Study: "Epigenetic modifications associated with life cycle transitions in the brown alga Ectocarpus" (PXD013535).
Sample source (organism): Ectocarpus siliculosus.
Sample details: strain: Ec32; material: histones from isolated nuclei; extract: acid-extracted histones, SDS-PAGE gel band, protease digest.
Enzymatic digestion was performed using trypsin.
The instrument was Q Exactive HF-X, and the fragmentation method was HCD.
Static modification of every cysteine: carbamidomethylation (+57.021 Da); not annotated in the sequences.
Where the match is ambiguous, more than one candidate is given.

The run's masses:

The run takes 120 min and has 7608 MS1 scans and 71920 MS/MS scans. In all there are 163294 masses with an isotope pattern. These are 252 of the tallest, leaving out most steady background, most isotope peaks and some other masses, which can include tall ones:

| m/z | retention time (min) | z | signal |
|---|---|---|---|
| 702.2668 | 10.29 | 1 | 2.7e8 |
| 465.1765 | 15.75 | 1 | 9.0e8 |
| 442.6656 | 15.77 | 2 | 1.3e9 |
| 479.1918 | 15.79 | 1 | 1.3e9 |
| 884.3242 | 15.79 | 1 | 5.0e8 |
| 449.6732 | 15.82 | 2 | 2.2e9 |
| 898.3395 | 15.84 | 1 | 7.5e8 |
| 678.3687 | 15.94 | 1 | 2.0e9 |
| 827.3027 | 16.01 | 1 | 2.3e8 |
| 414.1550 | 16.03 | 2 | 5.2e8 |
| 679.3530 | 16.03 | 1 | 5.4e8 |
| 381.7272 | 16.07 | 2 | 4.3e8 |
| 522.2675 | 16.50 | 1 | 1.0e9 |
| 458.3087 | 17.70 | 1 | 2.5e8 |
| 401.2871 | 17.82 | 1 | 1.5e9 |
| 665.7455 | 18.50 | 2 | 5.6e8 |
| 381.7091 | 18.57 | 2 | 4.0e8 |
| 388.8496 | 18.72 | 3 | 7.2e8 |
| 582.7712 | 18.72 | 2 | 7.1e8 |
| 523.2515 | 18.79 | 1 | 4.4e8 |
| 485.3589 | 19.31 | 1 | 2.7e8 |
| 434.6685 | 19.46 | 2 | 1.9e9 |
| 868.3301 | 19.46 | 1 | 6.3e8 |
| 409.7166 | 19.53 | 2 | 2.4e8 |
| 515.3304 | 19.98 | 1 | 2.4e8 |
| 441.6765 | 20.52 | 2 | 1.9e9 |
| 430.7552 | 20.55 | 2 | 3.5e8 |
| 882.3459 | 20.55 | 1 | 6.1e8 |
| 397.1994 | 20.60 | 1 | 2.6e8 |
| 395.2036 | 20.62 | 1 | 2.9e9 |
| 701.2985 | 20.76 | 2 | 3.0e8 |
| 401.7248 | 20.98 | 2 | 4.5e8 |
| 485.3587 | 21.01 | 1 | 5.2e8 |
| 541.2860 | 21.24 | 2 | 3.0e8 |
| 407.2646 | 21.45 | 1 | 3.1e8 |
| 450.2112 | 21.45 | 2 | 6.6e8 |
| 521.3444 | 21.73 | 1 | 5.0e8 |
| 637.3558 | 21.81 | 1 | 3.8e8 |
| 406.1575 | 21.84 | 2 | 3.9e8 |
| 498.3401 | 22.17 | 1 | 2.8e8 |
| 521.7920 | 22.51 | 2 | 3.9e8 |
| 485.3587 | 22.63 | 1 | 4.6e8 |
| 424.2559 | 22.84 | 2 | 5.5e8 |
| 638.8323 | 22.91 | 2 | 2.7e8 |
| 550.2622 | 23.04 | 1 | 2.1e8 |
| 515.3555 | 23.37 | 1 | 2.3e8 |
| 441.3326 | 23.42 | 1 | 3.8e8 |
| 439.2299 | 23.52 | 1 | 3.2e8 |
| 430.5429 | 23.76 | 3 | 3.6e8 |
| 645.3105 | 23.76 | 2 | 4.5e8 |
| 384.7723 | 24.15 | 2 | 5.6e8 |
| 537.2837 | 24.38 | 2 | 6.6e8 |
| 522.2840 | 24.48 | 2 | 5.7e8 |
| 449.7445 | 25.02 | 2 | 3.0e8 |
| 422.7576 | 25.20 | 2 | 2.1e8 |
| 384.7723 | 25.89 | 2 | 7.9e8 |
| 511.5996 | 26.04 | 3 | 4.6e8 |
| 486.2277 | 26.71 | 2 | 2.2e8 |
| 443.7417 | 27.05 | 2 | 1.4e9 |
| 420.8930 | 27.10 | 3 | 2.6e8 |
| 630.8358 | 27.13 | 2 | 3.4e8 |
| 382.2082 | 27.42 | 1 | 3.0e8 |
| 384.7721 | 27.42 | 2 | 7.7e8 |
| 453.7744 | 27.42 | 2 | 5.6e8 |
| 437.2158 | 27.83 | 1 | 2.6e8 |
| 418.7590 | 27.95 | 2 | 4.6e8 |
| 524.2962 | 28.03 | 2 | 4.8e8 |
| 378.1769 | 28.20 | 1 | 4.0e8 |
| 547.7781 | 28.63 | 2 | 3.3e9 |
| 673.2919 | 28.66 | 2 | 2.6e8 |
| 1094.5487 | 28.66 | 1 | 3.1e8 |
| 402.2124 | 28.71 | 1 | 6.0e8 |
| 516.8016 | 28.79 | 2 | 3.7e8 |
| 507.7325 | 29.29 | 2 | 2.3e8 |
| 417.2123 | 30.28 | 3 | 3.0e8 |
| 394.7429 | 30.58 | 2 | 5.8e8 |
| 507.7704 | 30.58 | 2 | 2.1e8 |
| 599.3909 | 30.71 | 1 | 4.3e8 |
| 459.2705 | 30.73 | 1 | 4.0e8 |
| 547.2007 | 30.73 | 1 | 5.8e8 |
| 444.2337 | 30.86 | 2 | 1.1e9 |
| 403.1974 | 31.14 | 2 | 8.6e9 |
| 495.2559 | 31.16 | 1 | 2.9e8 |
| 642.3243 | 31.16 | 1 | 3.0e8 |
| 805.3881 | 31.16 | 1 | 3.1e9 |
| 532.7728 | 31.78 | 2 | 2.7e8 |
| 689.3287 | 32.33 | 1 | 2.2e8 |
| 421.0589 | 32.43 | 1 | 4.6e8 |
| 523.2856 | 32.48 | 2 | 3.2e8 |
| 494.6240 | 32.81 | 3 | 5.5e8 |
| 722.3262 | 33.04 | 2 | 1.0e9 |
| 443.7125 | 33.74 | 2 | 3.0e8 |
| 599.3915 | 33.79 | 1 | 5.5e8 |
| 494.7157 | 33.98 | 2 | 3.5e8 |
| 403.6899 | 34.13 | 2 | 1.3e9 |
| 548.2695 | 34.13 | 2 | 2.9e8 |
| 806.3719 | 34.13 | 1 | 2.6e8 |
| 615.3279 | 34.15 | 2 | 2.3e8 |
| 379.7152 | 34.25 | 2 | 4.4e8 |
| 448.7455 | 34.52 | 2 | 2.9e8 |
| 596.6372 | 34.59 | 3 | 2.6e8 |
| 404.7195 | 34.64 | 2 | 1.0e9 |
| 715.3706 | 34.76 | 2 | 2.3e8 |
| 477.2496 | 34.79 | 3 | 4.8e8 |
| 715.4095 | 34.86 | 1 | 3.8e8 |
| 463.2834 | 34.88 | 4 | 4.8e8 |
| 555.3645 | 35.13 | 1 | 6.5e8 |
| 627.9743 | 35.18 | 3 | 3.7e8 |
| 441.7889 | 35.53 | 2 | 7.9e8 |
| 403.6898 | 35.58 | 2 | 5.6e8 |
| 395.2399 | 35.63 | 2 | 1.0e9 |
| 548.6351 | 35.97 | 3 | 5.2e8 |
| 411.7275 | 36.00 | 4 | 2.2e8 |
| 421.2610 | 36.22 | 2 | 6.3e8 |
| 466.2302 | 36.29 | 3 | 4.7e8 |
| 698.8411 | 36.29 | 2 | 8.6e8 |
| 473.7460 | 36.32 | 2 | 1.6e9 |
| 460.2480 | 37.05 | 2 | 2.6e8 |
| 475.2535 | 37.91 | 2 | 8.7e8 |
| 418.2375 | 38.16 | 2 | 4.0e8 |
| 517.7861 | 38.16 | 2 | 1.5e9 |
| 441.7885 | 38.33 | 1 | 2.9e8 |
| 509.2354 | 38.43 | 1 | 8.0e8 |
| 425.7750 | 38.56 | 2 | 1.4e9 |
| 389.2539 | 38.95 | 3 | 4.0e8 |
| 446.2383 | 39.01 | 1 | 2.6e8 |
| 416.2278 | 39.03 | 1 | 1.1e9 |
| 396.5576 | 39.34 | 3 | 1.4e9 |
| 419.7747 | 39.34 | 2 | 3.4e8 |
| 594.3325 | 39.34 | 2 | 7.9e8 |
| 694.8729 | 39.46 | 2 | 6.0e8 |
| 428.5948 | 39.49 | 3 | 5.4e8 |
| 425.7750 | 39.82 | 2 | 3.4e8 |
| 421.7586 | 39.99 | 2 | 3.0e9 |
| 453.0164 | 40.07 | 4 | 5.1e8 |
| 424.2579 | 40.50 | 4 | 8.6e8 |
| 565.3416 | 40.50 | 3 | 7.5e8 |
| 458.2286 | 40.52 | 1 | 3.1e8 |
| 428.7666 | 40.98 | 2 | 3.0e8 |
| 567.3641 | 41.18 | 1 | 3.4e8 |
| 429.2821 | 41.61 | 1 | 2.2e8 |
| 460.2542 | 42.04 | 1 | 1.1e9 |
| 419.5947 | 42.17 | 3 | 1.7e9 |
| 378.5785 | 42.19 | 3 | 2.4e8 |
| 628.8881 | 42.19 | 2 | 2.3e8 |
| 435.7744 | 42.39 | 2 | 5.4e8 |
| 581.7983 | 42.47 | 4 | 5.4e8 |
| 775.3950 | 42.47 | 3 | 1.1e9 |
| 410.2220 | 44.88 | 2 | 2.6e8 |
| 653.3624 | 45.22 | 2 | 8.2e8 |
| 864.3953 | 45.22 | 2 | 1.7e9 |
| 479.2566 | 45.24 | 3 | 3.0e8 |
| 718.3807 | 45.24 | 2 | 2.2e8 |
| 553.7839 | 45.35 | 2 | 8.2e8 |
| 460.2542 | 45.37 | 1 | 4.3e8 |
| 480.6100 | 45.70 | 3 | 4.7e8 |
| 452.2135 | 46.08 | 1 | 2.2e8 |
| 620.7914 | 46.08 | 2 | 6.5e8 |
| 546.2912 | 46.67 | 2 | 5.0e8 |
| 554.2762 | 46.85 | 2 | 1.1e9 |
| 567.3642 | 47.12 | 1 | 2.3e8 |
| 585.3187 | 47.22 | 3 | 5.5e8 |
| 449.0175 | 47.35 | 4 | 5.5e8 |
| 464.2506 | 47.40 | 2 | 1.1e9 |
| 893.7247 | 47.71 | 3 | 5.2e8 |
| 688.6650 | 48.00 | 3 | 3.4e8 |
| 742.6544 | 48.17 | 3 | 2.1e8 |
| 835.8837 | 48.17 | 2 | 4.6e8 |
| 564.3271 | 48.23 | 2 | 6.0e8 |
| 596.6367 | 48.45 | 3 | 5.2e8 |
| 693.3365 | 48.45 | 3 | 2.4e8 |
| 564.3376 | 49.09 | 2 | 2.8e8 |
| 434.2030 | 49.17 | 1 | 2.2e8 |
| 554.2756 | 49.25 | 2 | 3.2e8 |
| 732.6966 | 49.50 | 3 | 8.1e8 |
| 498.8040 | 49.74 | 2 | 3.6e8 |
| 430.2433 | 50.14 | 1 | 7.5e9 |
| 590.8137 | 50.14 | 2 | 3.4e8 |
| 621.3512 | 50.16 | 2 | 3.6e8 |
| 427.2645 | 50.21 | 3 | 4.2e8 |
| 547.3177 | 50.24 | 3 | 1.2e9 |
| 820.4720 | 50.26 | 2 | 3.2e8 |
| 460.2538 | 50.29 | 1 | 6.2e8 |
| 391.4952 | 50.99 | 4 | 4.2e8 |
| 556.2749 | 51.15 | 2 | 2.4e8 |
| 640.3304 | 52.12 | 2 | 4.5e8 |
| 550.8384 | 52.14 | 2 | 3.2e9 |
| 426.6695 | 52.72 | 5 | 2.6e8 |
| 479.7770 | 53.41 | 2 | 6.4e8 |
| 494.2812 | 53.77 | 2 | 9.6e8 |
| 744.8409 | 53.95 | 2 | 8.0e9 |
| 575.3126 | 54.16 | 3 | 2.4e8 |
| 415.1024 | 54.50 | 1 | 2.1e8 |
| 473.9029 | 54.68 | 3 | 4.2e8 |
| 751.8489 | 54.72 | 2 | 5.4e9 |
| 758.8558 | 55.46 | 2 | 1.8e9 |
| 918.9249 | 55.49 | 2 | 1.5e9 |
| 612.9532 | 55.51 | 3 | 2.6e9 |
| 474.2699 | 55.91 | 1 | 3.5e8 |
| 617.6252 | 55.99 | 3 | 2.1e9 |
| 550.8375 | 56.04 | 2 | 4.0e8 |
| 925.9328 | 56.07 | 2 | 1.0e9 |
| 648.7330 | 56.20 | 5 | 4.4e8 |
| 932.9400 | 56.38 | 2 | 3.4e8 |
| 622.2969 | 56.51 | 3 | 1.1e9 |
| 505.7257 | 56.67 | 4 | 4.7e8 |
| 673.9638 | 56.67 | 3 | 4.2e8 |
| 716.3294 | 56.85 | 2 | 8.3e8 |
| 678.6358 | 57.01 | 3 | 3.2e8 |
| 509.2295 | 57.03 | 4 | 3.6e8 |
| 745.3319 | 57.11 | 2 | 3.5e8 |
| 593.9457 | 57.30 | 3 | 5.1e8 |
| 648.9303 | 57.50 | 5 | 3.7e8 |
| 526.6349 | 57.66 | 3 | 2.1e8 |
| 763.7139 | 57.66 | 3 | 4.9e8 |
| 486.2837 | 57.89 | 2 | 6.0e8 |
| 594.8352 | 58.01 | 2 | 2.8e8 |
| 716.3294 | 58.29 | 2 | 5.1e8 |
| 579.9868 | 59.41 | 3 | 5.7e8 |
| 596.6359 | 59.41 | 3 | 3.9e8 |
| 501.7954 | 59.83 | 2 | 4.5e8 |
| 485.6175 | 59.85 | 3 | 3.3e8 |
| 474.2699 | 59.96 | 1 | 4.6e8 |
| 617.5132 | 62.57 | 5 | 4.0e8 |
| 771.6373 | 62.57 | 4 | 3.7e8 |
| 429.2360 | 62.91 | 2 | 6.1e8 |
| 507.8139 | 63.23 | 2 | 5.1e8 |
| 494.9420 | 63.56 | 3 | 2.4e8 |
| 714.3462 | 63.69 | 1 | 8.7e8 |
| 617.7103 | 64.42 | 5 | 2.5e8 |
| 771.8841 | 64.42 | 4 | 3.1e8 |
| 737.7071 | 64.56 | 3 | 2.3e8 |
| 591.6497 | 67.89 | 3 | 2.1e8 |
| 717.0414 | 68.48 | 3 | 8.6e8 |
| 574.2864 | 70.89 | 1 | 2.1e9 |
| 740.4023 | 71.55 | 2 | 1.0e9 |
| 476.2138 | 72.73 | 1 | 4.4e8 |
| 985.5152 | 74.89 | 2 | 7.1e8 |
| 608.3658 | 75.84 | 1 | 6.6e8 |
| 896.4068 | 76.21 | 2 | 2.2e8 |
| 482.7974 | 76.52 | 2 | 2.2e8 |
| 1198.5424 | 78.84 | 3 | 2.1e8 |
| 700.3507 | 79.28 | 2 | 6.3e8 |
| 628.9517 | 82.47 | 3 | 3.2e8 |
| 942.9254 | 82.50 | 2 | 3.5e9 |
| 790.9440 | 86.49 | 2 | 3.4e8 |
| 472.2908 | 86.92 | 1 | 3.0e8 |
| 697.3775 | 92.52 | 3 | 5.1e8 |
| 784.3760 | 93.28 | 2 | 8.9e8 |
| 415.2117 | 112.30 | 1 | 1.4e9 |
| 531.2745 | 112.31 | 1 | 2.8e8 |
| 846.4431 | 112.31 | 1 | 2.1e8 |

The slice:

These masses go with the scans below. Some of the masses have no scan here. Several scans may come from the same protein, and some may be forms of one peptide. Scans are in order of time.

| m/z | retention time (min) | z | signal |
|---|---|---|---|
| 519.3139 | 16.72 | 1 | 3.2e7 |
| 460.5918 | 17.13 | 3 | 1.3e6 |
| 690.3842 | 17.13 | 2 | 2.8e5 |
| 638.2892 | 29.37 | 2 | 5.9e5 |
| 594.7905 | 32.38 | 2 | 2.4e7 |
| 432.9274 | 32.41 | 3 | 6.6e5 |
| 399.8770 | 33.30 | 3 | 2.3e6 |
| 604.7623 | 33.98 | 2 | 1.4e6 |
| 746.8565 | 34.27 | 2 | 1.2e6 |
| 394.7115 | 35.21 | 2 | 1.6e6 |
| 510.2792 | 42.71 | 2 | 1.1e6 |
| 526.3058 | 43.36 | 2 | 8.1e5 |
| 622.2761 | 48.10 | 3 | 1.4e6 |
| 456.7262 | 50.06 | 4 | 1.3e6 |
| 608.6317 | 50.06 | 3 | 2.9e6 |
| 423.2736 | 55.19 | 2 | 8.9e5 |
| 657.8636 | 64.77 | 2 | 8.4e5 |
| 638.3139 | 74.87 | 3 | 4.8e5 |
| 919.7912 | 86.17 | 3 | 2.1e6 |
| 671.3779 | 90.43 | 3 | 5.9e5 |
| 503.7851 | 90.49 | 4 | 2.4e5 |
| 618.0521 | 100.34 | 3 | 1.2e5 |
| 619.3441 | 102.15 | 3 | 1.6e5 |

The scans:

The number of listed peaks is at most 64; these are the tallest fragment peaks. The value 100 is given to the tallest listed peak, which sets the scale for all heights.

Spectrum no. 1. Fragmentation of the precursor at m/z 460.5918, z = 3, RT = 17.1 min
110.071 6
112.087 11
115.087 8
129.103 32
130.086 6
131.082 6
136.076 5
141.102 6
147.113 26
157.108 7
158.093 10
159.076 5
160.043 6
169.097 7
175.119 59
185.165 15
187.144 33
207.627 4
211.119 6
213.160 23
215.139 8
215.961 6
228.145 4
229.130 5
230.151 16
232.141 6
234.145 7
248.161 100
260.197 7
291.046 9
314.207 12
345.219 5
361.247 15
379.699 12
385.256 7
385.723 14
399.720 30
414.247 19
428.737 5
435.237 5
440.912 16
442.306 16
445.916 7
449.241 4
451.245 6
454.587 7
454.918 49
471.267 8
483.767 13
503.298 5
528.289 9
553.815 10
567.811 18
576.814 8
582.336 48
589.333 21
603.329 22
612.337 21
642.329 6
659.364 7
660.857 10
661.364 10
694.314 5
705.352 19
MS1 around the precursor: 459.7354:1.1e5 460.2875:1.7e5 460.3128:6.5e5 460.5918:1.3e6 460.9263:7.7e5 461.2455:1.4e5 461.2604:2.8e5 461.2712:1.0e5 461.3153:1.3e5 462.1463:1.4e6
Fragment annotation:
y1: 175.119
y4: 414.247
y4^2: 207.627
y6: 582.336
y12^2: 576.814
y13^2: 612.337
b2: 228.145
b5: 471.267
b6: 528.289
b7: 642.329
b8^2: 399.720
b10^2: 483.767
b12^2: 567.811
b13^2: 603.329
y1-H2O: 157.108
y1-NH3: 158.093
y2-NH3: 229.130
b2-NH3: 211.119
precursor-H2O^3: 454.587
precursor-NH3^3: 454.918
imm R-NH3: 112.087
Matches:
1) RATAAGNRPAPAAR (prob. 99%)
From: Weakly similar Glutamic acid-rich protein (Esi_0008_0223, D7G759)

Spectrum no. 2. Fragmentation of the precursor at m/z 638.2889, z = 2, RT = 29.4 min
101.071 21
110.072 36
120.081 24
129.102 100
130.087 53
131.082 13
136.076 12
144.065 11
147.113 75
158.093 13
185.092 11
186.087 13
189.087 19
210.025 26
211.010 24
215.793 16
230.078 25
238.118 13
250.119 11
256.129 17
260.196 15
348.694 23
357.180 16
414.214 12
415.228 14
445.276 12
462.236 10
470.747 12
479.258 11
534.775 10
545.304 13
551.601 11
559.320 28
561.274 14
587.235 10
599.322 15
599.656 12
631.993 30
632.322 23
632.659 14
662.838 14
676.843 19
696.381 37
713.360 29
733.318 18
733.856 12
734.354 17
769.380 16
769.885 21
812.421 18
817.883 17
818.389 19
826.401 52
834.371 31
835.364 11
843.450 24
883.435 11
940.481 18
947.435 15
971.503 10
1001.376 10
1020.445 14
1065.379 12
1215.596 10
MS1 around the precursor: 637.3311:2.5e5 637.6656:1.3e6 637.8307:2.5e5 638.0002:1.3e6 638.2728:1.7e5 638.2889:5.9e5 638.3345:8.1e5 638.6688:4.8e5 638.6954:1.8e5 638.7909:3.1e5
Fragment annotation:
y7: 561.274
y9: 733.318
y10: 834.371
y11: 1020.445
b2: 185.092
b3: 256.129
y1-NH3: 158.093
b3-H2O: 238.118
Matches:
1) PSAWTGDGAGGSGR (prob. 85%)
From: Weakly similar Glutamic acid-rich protein (Esi_0008_0223, D7G759)

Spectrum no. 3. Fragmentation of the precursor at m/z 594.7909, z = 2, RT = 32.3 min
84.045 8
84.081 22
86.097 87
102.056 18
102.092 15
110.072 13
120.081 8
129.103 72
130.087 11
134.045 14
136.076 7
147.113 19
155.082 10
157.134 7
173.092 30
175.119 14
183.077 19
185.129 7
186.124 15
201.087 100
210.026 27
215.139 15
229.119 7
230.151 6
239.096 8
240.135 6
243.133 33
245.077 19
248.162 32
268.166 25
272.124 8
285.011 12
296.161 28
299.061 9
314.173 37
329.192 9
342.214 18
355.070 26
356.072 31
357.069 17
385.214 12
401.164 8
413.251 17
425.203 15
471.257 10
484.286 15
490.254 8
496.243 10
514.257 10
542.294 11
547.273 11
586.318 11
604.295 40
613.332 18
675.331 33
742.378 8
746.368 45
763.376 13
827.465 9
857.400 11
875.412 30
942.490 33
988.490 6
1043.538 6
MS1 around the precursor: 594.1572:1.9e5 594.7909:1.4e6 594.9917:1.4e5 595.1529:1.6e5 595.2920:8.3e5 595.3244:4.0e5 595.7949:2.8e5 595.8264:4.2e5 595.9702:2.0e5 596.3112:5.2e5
Fragment annotation:
y1: 175.119
y5: 675.331
y7: 875.412
b2: 243.133
b3: 314.173
b4: 385.214
b5: 514.257
y7-H2O: 857.400
b3-H2O: 296.161
b5-H2O: 496.243
a2: 215.139
EAA internal: 272.124
imm E-H2O: 84.045
imm L/I: 86.097
imm E: 102.056
Matches:
1) LEAAEEELER (prob. 55%)
From: JmjC domain-containing protein (Esi_0038_0120, D8LM10), if the peptide is right

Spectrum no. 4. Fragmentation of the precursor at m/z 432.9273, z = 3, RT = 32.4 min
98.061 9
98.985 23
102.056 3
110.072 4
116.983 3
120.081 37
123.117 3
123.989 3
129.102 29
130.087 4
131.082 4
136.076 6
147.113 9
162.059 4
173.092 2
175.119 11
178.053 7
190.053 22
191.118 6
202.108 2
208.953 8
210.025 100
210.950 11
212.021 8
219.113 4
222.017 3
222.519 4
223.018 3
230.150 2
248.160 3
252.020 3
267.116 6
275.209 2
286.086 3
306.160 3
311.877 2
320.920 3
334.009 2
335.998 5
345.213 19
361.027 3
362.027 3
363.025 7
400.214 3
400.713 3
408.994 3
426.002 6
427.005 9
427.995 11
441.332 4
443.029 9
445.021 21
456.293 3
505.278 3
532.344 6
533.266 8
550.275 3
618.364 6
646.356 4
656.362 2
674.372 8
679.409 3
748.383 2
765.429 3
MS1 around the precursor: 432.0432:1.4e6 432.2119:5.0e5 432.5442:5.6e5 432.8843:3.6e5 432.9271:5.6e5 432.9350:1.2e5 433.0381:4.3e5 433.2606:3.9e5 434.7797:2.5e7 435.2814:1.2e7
Fragment annotation:
y1: 147.113
y2: 275.209
y5: 532.344
y6: 679.409
b4: 505.278
b5: 618.364
b6: 765.429
y1-H2O: 129.102
y1-NH3: 130.087
b2-H2O^2: 120.081
Matches:
1) KQTFLFVGTKK (prob. 90%)
From: Small ribosomal subunit protein uS2c (rps2, D1J790)

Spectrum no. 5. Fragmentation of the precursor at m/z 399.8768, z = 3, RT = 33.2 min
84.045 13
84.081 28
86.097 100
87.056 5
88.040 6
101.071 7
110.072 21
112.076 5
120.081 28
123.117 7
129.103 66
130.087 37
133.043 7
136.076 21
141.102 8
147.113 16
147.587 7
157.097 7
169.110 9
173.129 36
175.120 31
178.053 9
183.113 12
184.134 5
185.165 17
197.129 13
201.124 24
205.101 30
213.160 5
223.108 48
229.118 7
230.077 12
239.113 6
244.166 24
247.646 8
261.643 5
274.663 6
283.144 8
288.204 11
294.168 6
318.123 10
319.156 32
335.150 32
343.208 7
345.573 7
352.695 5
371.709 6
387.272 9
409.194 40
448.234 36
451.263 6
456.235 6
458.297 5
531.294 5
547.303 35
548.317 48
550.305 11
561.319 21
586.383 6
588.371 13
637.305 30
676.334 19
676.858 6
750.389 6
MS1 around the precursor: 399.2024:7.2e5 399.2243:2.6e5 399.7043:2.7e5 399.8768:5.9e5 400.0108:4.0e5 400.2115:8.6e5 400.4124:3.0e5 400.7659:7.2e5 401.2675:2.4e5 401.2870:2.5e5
Fragment annotation:
y1: 175.120
y2: 335.150
y3: 448.234
y4: 561.319
b2: 294.168
b2^2: 147.587
b3: 409.194
b3^2: 205.101
b4^2: 261.643
b5: 637.305
b5^2: 319.156
b6: 750.389
y2-NH3: 318.123
imm L/I: 86.097
imm D: 88.040
imm H: 110.072
imm C(cam): 133.043
Matches:
1) RHDLDLICR (prob. 99%)
From: Serine/threonine-protein phosphatase (Esi_0058_0061, D7G4T1)

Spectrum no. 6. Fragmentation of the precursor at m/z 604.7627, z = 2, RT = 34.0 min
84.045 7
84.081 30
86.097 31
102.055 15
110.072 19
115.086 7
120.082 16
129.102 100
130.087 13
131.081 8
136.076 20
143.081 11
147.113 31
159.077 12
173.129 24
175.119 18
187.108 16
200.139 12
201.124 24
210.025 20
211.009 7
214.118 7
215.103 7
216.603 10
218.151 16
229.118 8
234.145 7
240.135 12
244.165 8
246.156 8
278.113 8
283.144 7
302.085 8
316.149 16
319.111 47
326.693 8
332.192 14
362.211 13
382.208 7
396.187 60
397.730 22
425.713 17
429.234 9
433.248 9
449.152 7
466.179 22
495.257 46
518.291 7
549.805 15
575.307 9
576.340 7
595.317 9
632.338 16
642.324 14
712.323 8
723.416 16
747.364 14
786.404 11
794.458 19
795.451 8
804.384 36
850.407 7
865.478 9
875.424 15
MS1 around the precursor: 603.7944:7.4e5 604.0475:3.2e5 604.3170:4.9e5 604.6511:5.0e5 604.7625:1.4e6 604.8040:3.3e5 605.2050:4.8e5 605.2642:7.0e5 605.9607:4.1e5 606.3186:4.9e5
Fragment annotation: nothing assigned
Matches: unassigned

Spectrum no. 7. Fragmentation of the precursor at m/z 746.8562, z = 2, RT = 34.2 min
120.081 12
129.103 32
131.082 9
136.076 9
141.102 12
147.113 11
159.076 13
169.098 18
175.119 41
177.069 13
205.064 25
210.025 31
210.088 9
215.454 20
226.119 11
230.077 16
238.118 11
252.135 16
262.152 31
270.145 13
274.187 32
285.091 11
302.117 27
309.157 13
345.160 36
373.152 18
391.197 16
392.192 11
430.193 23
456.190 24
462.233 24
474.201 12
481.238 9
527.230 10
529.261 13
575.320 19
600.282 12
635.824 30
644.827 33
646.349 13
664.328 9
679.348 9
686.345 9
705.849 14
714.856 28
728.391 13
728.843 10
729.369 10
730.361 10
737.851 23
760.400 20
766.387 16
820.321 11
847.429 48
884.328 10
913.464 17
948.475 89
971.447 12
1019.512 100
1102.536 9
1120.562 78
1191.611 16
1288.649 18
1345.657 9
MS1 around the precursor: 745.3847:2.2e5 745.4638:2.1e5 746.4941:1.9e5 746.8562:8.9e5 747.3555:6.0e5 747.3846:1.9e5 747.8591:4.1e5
Fragment annotation:
y1: 175.119
y2: 262.152
y3: 391.197
y4: 462.233
y5: 575.320
y6: 646.349
y7: 760.400
y8: 847.429
y9: 948.475
y10: 1019.512
y11: 1120.562
y12: 1191.611
y13: 1288.649
y13^2: 644.827
y14: 1345.657
b2: 205.064
b3: 302.117
b4: 373.152
b5: 474.201
b12: 1102.536
y13-H2O^2: 635.824
y14-H2O^2: 664.328
b3-CH4SO: 238.118
b4-CH4SO: 309.157
b5-H2O: 456.190
b6-CH4SO: 481.238
b6-H2O: 527.230
a2: 177.069
a4: 345.160
precursor-CH4SO^2: 714.856
precursor-H2O^2: 737.851
PA-CO internal: 141.102
PA internal: 169.098
GPA internal: 226.119
PAT-H2O internal: 252.135
PAT internal: 270.145
PATATS internal: 529.261
Matches:
1) M(+15.99)GPATATSNALAESR (prob. 99%)
From: Uncharacterized protein (Esi_0061_0046, D8LQX8)

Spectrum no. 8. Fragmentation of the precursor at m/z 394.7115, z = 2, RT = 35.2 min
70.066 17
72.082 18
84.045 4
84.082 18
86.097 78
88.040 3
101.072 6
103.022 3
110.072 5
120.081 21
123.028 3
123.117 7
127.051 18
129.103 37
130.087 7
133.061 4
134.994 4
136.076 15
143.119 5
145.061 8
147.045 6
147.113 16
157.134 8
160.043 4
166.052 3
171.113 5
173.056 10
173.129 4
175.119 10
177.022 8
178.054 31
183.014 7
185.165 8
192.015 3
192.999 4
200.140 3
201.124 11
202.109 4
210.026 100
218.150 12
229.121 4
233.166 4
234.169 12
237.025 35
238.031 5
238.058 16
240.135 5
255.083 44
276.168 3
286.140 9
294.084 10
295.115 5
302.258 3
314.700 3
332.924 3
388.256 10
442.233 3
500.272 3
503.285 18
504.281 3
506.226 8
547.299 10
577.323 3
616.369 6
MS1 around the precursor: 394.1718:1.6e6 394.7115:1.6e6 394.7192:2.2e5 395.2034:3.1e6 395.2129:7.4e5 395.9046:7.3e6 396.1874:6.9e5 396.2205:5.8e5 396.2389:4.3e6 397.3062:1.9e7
Fragment annotation:
y1: 147.113
y3: 388.256
y4: 503.285
y5: 616.369
b2: 173.056
b3: 286.140
y1-H2O: 129.103
y1-NH3: 130.087
a1: 88.040
a2: 145.061
imm Q-NH3: 84.045
imm K-NH3: 84.082
imm L/I: 86.097
imm Q: 101.072
Matches:
1) DGLDQLK (prob. 40%)
From: Uncharacterized protein (Esi_0024_0179, D8LJB2), if the peptide is right

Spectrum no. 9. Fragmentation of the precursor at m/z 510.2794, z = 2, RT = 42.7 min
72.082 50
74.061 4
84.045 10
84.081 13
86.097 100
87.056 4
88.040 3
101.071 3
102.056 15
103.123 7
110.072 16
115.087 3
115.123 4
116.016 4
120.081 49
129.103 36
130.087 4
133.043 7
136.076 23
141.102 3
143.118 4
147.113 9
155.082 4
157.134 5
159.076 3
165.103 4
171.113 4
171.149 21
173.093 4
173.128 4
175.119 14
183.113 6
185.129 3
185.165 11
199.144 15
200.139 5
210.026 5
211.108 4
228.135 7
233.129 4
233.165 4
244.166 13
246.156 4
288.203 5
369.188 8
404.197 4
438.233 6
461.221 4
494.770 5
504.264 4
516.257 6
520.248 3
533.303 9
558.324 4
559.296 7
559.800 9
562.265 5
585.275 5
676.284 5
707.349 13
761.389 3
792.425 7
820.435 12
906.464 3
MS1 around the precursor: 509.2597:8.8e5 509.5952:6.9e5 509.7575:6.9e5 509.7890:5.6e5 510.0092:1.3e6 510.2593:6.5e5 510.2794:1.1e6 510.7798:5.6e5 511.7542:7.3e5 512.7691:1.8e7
Fragment annotation:
y1: 147.113
y2: 244.166
y5: 558.324
y7: 792.425
y8: 906.464
b2: 228.135
y1-H2O: 129.103
y1-NH3: 130.087
b2-NH3: 211.108
a2: 200.139
imm K-NH3: 84.081
imm L/I: 86.097
imm N: 87.056
imm F: 120.081
Matches:
1) INSFSNLPK (prob. 98%)
From: Small ribosomal subunit protein uS2c (rps2, D1J790)

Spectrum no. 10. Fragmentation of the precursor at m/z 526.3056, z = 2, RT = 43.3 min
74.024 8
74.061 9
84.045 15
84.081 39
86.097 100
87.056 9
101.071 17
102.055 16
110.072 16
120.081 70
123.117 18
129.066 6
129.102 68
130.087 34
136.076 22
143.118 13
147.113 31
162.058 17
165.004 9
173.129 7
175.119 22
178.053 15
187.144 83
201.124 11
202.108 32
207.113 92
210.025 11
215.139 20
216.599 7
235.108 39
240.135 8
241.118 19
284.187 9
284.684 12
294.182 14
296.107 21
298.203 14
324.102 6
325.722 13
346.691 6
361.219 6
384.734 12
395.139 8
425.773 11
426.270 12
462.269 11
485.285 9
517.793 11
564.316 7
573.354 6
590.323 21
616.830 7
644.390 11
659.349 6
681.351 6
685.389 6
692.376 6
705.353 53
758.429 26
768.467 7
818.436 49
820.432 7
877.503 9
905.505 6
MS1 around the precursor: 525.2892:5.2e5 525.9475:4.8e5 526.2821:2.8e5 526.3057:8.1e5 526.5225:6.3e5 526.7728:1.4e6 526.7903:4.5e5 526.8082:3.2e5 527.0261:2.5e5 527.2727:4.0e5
Fragment annotation:
y1: 147.113
y2: 294.182
y4^2: 240.135
b5: 573.354
b6: 644.390
b7: 758.429
b8: 905.505
y1-H2O: 129.102
y1-NH3: 130.087
a8: 877.503
precursor-NH3^2: 517.793
imm K-NH3: 84.081
imm L/I: 86.097
imm N: 87.056
imm F: 120.081
Matches:
1) RLVFGANFK (prob. 99%)
From: Uncharacterized protein (Esi_0061_0046, D8LQX8)

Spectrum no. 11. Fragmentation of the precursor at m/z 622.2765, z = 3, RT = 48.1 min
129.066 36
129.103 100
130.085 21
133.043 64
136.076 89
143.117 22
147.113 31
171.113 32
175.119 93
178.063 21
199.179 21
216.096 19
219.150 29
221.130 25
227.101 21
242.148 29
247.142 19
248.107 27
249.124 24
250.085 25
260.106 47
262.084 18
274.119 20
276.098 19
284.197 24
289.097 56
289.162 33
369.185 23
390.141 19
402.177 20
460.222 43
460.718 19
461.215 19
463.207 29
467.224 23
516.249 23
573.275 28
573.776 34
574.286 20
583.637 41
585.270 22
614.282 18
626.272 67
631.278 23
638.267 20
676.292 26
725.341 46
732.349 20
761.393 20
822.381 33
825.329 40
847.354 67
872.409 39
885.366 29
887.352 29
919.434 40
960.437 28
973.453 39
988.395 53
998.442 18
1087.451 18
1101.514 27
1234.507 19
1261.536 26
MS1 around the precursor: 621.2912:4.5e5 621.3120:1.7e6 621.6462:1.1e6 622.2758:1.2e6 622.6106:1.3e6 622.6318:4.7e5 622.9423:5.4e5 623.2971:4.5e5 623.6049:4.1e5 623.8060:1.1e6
Fragment annotation: nothing assigned
Matches: unidentified

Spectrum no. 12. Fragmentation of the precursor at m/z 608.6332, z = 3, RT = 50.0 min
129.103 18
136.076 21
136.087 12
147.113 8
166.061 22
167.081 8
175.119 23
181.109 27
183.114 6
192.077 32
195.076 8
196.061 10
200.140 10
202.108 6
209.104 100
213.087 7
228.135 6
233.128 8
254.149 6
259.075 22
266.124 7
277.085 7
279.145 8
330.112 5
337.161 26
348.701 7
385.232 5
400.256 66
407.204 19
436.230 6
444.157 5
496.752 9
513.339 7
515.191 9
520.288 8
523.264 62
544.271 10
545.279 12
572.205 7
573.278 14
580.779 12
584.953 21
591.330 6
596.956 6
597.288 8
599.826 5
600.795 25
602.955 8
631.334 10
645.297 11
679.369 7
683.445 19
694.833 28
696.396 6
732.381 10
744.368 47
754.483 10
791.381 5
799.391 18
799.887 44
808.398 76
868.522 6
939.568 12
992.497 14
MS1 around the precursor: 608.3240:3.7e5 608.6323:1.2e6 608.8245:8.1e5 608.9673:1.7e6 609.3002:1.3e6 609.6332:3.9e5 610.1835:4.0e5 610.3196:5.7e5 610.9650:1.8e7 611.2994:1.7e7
Fragment annotation:
y1: 175.119
y5: 696.396
y5^2: 348.701
y8^2: 523.264
y9^2: 580.779
y10^2: 645.297
y11^2: 694.833
y12^2: 744.368
y13^2: 808.398
y14^3: 584.953
b2: 209.104
b3: 337.161
b4: 436.230
y3-NH3: 385.232
y5-NH3: 679.369
y13-H2O^2: 799.391
y13-NH3^2: 799.887
a2: 181.109
precursor-NH3^3: 602.955
QV-CO internal: 200.140
QV internal: 228.135
HQ internal: 266.124
imm Y: 136.076
Matches:
1) AHQVVEDGYEFFARR (prob. 99%)
From: Serine/threonine-protein phosphatase (Esi_0058_0061, D7G4T1)

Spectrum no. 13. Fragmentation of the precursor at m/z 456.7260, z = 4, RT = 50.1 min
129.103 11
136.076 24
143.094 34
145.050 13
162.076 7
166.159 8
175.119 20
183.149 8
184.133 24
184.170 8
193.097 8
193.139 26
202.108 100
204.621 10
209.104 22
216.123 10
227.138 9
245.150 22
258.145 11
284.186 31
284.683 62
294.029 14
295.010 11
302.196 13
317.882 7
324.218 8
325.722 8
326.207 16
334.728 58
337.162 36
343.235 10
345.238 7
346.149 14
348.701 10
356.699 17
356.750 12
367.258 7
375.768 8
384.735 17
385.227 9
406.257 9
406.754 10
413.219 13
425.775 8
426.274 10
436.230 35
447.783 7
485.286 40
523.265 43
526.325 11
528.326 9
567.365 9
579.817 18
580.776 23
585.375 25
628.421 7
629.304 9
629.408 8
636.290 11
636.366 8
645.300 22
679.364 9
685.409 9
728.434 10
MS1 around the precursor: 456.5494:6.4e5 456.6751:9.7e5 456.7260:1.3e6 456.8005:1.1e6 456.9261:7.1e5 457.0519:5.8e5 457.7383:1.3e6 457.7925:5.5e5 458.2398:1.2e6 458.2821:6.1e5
The same neutral mass as scan 12, at another charge and at about the same time. Shared peaks include scan 12's b2, b3, b4, y1, y5^2, y8^2, y9^2 and y10^2.
Fragment annotation:
y1: 175.119
y5^2: 348.701
y6^2: 413.219
y8^2: 523.265
y9^2: 580.776
y10^2: 645.300
b2: 209.104
b3: 337.162
b4: 436.230
y3-NH3: 385.227
y5-NH3: 679.364
y10-H2O^2: 636.290
imm Y: 136.076
Matches:
1) AHQVVEDGYEFFARR (prob. 99%)
From: Serine/threonine-protein phosphatase (Esi_0058_0061, D7G4T1)

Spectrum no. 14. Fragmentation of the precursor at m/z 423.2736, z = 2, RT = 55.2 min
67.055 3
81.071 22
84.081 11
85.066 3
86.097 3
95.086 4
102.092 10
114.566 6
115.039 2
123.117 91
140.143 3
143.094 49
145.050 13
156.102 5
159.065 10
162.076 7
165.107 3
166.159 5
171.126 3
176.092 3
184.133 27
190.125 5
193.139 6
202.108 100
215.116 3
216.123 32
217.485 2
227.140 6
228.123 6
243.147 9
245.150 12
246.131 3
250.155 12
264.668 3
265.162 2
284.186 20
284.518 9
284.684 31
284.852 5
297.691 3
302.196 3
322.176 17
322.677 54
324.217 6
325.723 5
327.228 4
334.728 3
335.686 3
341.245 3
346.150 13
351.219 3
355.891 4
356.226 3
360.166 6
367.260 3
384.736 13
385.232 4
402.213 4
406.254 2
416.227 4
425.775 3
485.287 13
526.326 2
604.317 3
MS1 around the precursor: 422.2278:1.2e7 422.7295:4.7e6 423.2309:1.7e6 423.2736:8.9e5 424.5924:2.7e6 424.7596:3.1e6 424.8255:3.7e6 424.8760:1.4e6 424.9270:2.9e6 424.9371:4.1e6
Fragment annotation: nothing assigned
Matches: no confident match

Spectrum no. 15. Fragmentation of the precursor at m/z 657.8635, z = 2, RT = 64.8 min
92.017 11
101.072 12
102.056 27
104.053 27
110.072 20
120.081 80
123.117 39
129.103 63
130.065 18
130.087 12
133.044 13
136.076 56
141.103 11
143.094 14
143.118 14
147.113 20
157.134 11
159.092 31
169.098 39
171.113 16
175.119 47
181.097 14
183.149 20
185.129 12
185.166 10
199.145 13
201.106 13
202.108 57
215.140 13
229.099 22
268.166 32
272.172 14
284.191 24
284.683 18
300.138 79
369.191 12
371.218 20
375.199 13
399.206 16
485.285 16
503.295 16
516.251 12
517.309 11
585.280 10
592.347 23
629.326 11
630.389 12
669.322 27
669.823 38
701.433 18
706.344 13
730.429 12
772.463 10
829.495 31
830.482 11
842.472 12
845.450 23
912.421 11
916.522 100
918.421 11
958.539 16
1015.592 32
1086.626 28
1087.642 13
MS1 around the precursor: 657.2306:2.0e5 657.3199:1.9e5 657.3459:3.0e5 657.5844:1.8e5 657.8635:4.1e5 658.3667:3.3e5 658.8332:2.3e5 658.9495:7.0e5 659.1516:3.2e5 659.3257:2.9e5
Fragment annotation:
y1: 175.119
y5: 517.309
y6: 630.389
y7: 701.433
y8: 772.463
y9: 829.495
y10: 916.522
y11: 1015.592
y12: 1086.626
y13^2: 592.347
b2: 229.099
b3: 300.138
b4: 399.206
a2: 201.106
PAV internal: 268.166
imm M: 104.053
Matches:
1) MPAVSGAAIASALR (prob. 99%)
From: Weakly similar Glutamic acid-rich protein (Esi_0008_0223, D7G759)

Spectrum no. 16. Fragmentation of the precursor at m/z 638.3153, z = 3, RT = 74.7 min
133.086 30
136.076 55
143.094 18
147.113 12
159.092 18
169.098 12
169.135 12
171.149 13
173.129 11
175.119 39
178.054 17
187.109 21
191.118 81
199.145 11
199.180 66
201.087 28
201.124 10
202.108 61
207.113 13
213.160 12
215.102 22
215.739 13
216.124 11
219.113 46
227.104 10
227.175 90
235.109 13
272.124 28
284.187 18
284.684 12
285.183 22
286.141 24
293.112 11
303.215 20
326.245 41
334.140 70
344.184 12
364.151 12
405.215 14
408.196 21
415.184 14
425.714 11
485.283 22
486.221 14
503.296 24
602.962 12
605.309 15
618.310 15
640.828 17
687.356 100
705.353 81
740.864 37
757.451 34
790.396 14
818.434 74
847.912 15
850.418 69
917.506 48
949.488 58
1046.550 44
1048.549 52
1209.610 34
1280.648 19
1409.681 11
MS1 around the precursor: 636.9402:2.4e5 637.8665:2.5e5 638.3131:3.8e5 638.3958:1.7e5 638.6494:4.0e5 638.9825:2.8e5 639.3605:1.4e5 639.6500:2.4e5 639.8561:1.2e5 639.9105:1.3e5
Fragment annotation:
y1: 175.119
y2: 303.215
y4: 503.296
y5: 618.310
y6: 705.353
y7: 818.434
y8: 917.506
y9: 1046.550
y10: 1209.610
y10^2: 605.309
y11: 1280.648
y11^2: 640.828
y12: 1409.681
y13^2: 740.864
y14^2: 790.396
y15^2: 847.912
b2: 219.113
b3: 334.140
y4-H2O: 485.283
a2: 191.118
LS-CO internal: 173.129
DV-CO internal: 187.109
AE internal: 201.087
LS internal: 201.124
AY-CO internal: 207.113
VL internal: 213.160
DV internal: 215.102
AY internal: 235.109
AEA internal: 272.124
ADV internal: 286.141
YE internal: 293.112
EAY internal: 364.151
DVAE internal: 415.184
imm Y: 136.076
Matches:
1) FADVAEAYEVLSDAEKR (prob. 99%)
From: DnaJ homolog subfamily C member 16 (Esi_0029_0127, D7FVE4)
Probable co-eluting peptide: LLVVYPWTQR [z=2] - b2 227.175, b3 326.245, y5 687.356, y6 850.418, y7 949.488

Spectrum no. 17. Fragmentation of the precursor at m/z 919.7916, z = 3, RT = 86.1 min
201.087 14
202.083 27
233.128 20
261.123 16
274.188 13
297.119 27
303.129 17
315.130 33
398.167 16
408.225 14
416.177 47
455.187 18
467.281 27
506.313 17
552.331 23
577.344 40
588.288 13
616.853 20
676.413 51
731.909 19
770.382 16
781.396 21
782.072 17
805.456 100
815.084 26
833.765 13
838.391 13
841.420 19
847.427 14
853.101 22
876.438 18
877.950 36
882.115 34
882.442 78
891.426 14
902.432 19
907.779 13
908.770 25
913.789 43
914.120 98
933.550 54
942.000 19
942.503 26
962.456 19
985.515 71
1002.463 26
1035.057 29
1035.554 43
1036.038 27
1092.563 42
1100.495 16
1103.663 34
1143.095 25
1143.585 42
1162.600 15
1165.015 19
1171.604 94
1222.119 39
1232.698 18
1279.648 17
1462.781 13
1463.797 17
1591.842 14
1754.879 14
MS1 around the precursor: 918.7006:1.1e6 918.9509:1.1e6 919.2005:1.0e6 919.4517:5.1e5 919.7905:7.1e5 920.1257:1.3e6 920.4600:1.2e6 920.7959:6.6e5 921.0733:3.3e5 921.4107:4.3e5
Fragment annotation:
y4: 506.313
y5: 577.344
y6: 676.413
y7: 805.456
y8: 933.550
y8^2: 467.281
y10: 1103.663
y10^2: 552.331
y11: 1232.698
y11^2: 616.853
y13: 1462.781
y14: 1591.842
y15: 1754.879
y15^2: 877.950
y16^2: 942.000
y17^2: 985.515
y18^2: 1035.057
y19^2: 1092.563
y20^2: 1143.095
y21^2: 1171.604
y22^2: 1222.119
y22^3: 815.084
y23^3: 853.101
b2: 201.087
b3: 315.130
b4: 416.177
y21-H2O^2: 1162.600
b3-H2O: 297.119
b4-H2O: 398.167
b5-H2O: 455.187
precursor-H2O^3: 913.789
precursor-NH3^3: 914.120
SN internal: 202.083
SNT internal: 303.129
y16^2 M+1: 942.503
y18^2 M+1: 1035.554
y13 M+1: 1463.797
Matches:
1) (+42.01)-ASNTGTDVSKYETEEGLKEVAAFLR (prob. 99%)
From: Translocation protein SEC62 (Esi_0110_0039, D7FHQ9)

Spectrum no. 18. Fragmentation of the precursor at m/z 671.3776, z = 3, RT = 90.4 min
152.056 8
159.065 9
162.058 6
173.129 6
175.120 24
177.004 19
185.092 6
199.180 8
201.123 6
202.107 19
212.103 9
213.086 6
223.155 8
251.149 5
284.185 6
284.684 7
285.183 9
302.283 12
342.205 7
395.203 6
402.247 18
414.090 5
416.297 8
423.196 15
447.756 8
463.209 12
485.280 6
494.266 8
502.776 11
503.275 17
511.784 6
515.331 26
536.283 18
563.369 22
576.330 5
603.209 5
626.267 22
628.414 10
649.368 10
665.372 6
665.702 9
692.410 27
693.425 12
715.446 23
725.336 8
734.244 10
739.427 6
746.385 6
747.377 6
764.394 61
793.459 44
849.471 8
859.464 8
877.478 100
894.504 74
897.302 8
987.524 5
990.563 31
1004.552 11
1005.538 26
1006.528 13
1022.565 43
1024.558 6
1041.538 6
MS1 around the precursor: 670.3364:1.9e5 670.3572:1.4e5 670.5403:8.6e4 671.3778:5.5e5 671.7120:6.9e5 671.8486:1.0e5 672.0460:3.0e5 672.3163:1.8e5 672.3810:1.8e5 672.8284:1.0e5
Fragment annotation:
y1: 175.120
y3: 416.297
y4: 563.369
y5: 692.410
y6: 793.459
y7: 894.504
y7^2: 447.756
y8: 1022.565
y8^2: 511.784
y14^3: 576.330
b4: 423.196
b4^2: 212.103
b5: 536.283
b6: 649.368
b7: 764.394
b8: 877.478
b9: 990.563
y8-H2O: 1004.552
y8-NH3: 1005.538
y8-H2O^2: 502.776
y8-NH3^2: 503.275
b7-H2O: 746.385
b8-H2O: 859.464
a4: 395.203
precursor-H2O^3: 665.372
precursor-NH3^3: 665.702
IH-CO internal: 223.155
IH internal: 251.149
ILD internal: 342.205
Matches:
1) N(+0.98)GIHILDLIQTTEFLKR (prob. 98%)
From: Small ribosomal subunit protein uS2c (rps2, D1J790)

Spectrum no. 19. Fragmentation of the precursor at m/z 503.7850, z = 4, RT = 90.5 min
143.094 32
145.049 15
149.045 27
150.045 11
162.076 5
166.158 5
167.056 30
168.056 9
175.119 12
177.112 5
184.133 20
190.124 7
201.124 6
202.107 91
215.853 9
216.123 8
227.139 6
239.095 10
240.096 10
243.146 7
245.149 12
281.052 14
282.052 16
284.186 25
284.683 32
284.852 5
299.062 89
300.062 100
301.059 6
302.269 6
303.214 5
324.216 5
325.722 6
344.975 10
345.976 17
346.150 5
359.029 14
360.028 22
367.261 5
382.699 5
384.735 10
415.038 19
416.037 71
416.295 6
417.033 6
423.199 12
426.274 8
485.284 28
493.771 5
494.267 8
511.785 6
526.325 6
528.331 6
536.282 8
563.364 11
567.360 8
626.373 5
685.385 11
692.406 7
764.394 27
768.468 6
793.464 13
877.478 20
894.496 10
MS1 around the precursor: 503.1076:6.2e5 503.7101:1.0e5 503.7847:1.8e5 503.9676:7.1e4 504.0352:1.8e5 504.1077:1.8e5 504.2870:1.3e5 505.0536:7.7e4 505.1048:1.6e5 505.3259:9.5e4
The same neutral mass as scan 18, at another charge and at about the same time. Recurring here: scan 18's b8, y1, y3, y4, y5, y6, y7 and y8^2.
Fragment annotation:
y1: 175.119
y2: 303.214
y3: 416.295
y4: 563.364
y5: 692.406
y6: 793.464
y7: 894.496
y8^2: 511.785
b4: 423.199
b5: 536.282
b7: 764.394
b7^2: 382.699
b8: 877.478
Matches:
1) N(+0.98)GIHILDLIQTTEFLKR (prob. 85%)
From: Small ribosomal subunit protein uS2c (rps2, D1J790)

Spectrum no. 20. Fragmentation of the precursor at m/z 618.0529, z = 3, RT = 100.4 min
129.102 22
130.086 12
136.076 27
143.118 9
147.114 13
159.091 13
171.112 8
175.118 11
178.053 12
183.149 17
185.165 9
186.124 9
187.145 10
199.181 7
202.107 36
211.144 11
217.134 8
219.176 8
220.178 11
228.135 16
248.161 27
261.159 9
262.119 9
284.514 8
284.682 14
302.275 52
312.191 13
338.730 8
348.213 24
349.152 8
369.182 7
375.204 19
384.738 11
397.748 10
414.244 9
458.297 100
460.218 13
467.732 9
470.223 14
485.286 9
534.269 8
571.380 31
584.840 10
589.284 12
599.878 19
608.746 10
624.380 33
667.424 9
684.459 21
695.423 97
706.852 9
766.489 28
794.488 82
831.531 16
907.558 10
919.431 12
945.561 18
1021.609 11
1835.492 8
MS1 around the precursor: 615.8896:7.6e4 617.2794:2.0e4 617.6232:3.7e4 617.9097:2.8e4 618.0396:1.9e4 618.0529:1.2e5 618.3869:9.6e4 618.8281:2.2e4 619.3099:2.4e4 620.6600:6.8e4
Fragment annotation:
y1: 147.114
y2: 248.161
y4: 458.297
y5: 571.380
y6: 684.459
y7: 831.531
y8: 945.561
b4: 414.244
b6: 624.380
b7: 695.423
b7^2: 348.213
b8: 794.488
b8^2: 397.748
b9: 907.558
b10: 1021.609
b11^2: 584.840
y1-H2O: 129.102
y1-NH3: 130.086
a7: 667.424
a8: 766.489
LG-CO internal: 143.118
LG internal: 171.112
PL-CO internal: 183.149
PL internal: 211.144
LN internal: 228.135
FL internal: 261.159
NF internal: 262.119
PIT internal: 312.191
LNF internal: 375.204
Matches:
1) RLGSPLAVLNFLLPITK (prob. 99%)
From: Sulfate permease (Esi_0002_0006, D7FPW1)

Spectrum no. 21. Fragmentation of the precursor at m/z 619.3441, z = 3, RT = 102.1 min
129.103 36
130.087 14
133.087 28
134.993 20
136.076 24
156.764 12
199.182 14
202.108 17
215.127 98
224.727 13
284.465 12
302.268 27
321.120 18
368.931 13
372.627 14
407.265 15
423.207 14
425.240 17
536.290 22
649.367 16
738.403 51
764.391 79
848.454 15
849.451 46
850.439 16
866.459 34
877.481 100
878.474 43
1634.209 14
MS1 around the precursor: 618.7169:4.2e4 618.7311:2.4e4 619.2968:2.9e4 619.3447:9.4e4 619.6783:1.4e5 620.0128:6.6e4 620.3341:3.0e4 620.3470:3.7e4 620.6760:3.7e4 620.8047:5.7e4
Against scan 19, the neutral mass is about 156.10 Da lighter. Recurring here: scan 19's b4, b5, b7 and b8. Moved by the same mass: scan 19's y4 to 407.265 (y3 here), y7 to 738.403 (y6 here).
Fragment annotation:
y3: 407.265
y6: 738.403
y7: 866.459
b4: 423.207
b5: 536.290
b6: 649.367
b7: 764.391
b8: 877.481
y1-H2O: 129.103
y1-NH3: 130.087
y7-H2O: 848.454
y7-NH3: 849.451
Matches:
1) N(+0.98)GIHILDLIQTTEFLK (prob. 95%)
From: Small ribosomal subunit protein uS2c (rps2, D1J790)

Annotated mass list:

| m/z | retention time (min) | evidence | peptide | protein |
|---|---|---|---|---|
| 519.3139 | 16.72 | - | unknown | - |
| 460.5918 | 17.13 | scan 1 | RATAAGNRPAPAAR | Weakly similar Glutamic acid-rich protein (D7G759) |
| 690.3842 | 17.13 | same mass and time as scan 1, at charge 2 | RATAAGNRPAPAAR | Weakly similar Glutamic acid-rich protein (D7G759) |
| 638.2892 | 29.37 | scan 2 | PSAWTGDGAGGSGR | Weakly similar Glutamic acid-rich protein (D7G759) |
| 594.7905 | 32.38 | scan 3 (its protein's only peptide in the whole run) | LEAAEEELER (uncertain) | JmjC domain-containing protein (D8LM10), if the peptide is right (rests on one peptide) |
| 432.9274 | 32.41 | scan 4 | KQTFLFVGTKK | rps2 |
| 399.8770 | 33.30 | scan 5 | RHDLDLICR | Serine/threonine-protein phosphatase (D7G4T1) |
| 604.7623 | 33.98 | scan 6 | unknown | - |
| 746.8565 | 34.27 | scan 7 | M(+15.99)GPATATSNALAESR | Uncharacterized protein (D8LQX8) |
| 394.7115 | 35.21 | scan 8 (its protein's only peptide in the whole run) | DGLDQLK (only a guess) | Uncharacterized protein (D8LJB2), if the peptide is right (rests on one peptide) |
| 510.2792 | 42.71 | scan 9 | INSFSNLPK | rps2 |
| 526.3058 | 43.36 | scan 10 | RLVFGANFK | Uncharacterized protein (D8LQX8) |
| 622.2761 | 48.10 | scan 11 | unknown | - |
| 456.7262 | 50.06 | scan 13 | AHQVVEDGYEFFARR | Serine/threonine-protein phosphatase (D7G4T1) |
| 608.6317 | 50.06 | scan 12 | AHQVVEDGYEFFARR | Serine/threonine-protein phosphatase (D7G4T1) |
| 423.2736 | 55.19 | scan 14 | unknown | - |
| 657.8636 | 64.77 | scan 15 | MPAVSGAAIASALR | Weakly similar Glutamic acid-rich protein (D7G759) |
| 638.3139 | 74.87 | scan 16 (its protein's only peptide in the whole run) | FADVAEAYEVLSDAEKR | DnaJ homolog subfamily C member 16 (D7FVE4) (rests on one peptide) |
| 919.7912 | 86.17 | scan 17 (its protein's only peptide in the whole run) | (+42.01)-ASNTGTDVSKYETEEGLKEVAAFLR | Translocation protein SEC62 (D7FHQ9) (rests on one peptide) |
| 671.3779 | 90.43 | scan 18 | N(+0.98)GIHILDLIQTTEFLKR | rps2 |
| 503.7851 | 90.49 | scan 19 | N(+0.98)GIHILDLIQTTEFLKR | rps2 |
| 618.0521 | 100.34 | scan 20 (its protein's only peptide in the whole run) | RLGSPLAVLNFLLPITK | Sulfate permease (D7FPW1) (rests on one peptide) |
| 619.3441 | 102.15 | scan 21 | N(+0.98)GIHILDLIQTTEFLK | rps2 |

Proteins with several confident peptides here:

- Scans 1, 2 and 15: 3 peptides of Weakly similar Glutamic acid-rich protein (Esi_0008_0223, D7G759). These scans cover residues 39-52, 171-184 and 213-226 of its 773 residues.
- Scans 4, 9, 18, 19 and 21: 4 peptides of Small ribosomal subunit protein uS2c (rps2, D1J790). These scans cover residues 36-52, 64-74 and 123-131 of its 231 residues.
- Scans 5, 12 and 13: 2 peptides of Serine/threonine-protein phosphatase (Esi_0058_0061, D7G4T1). These scans cover residues 240-263 of its 339 residues.
- Scans 7 and 10: 2 peptides of Uncharacterized protein (Esi_0061_0046, D8LQX8). These scans cover residues 815-829 and 973-981 of its 1211 residues.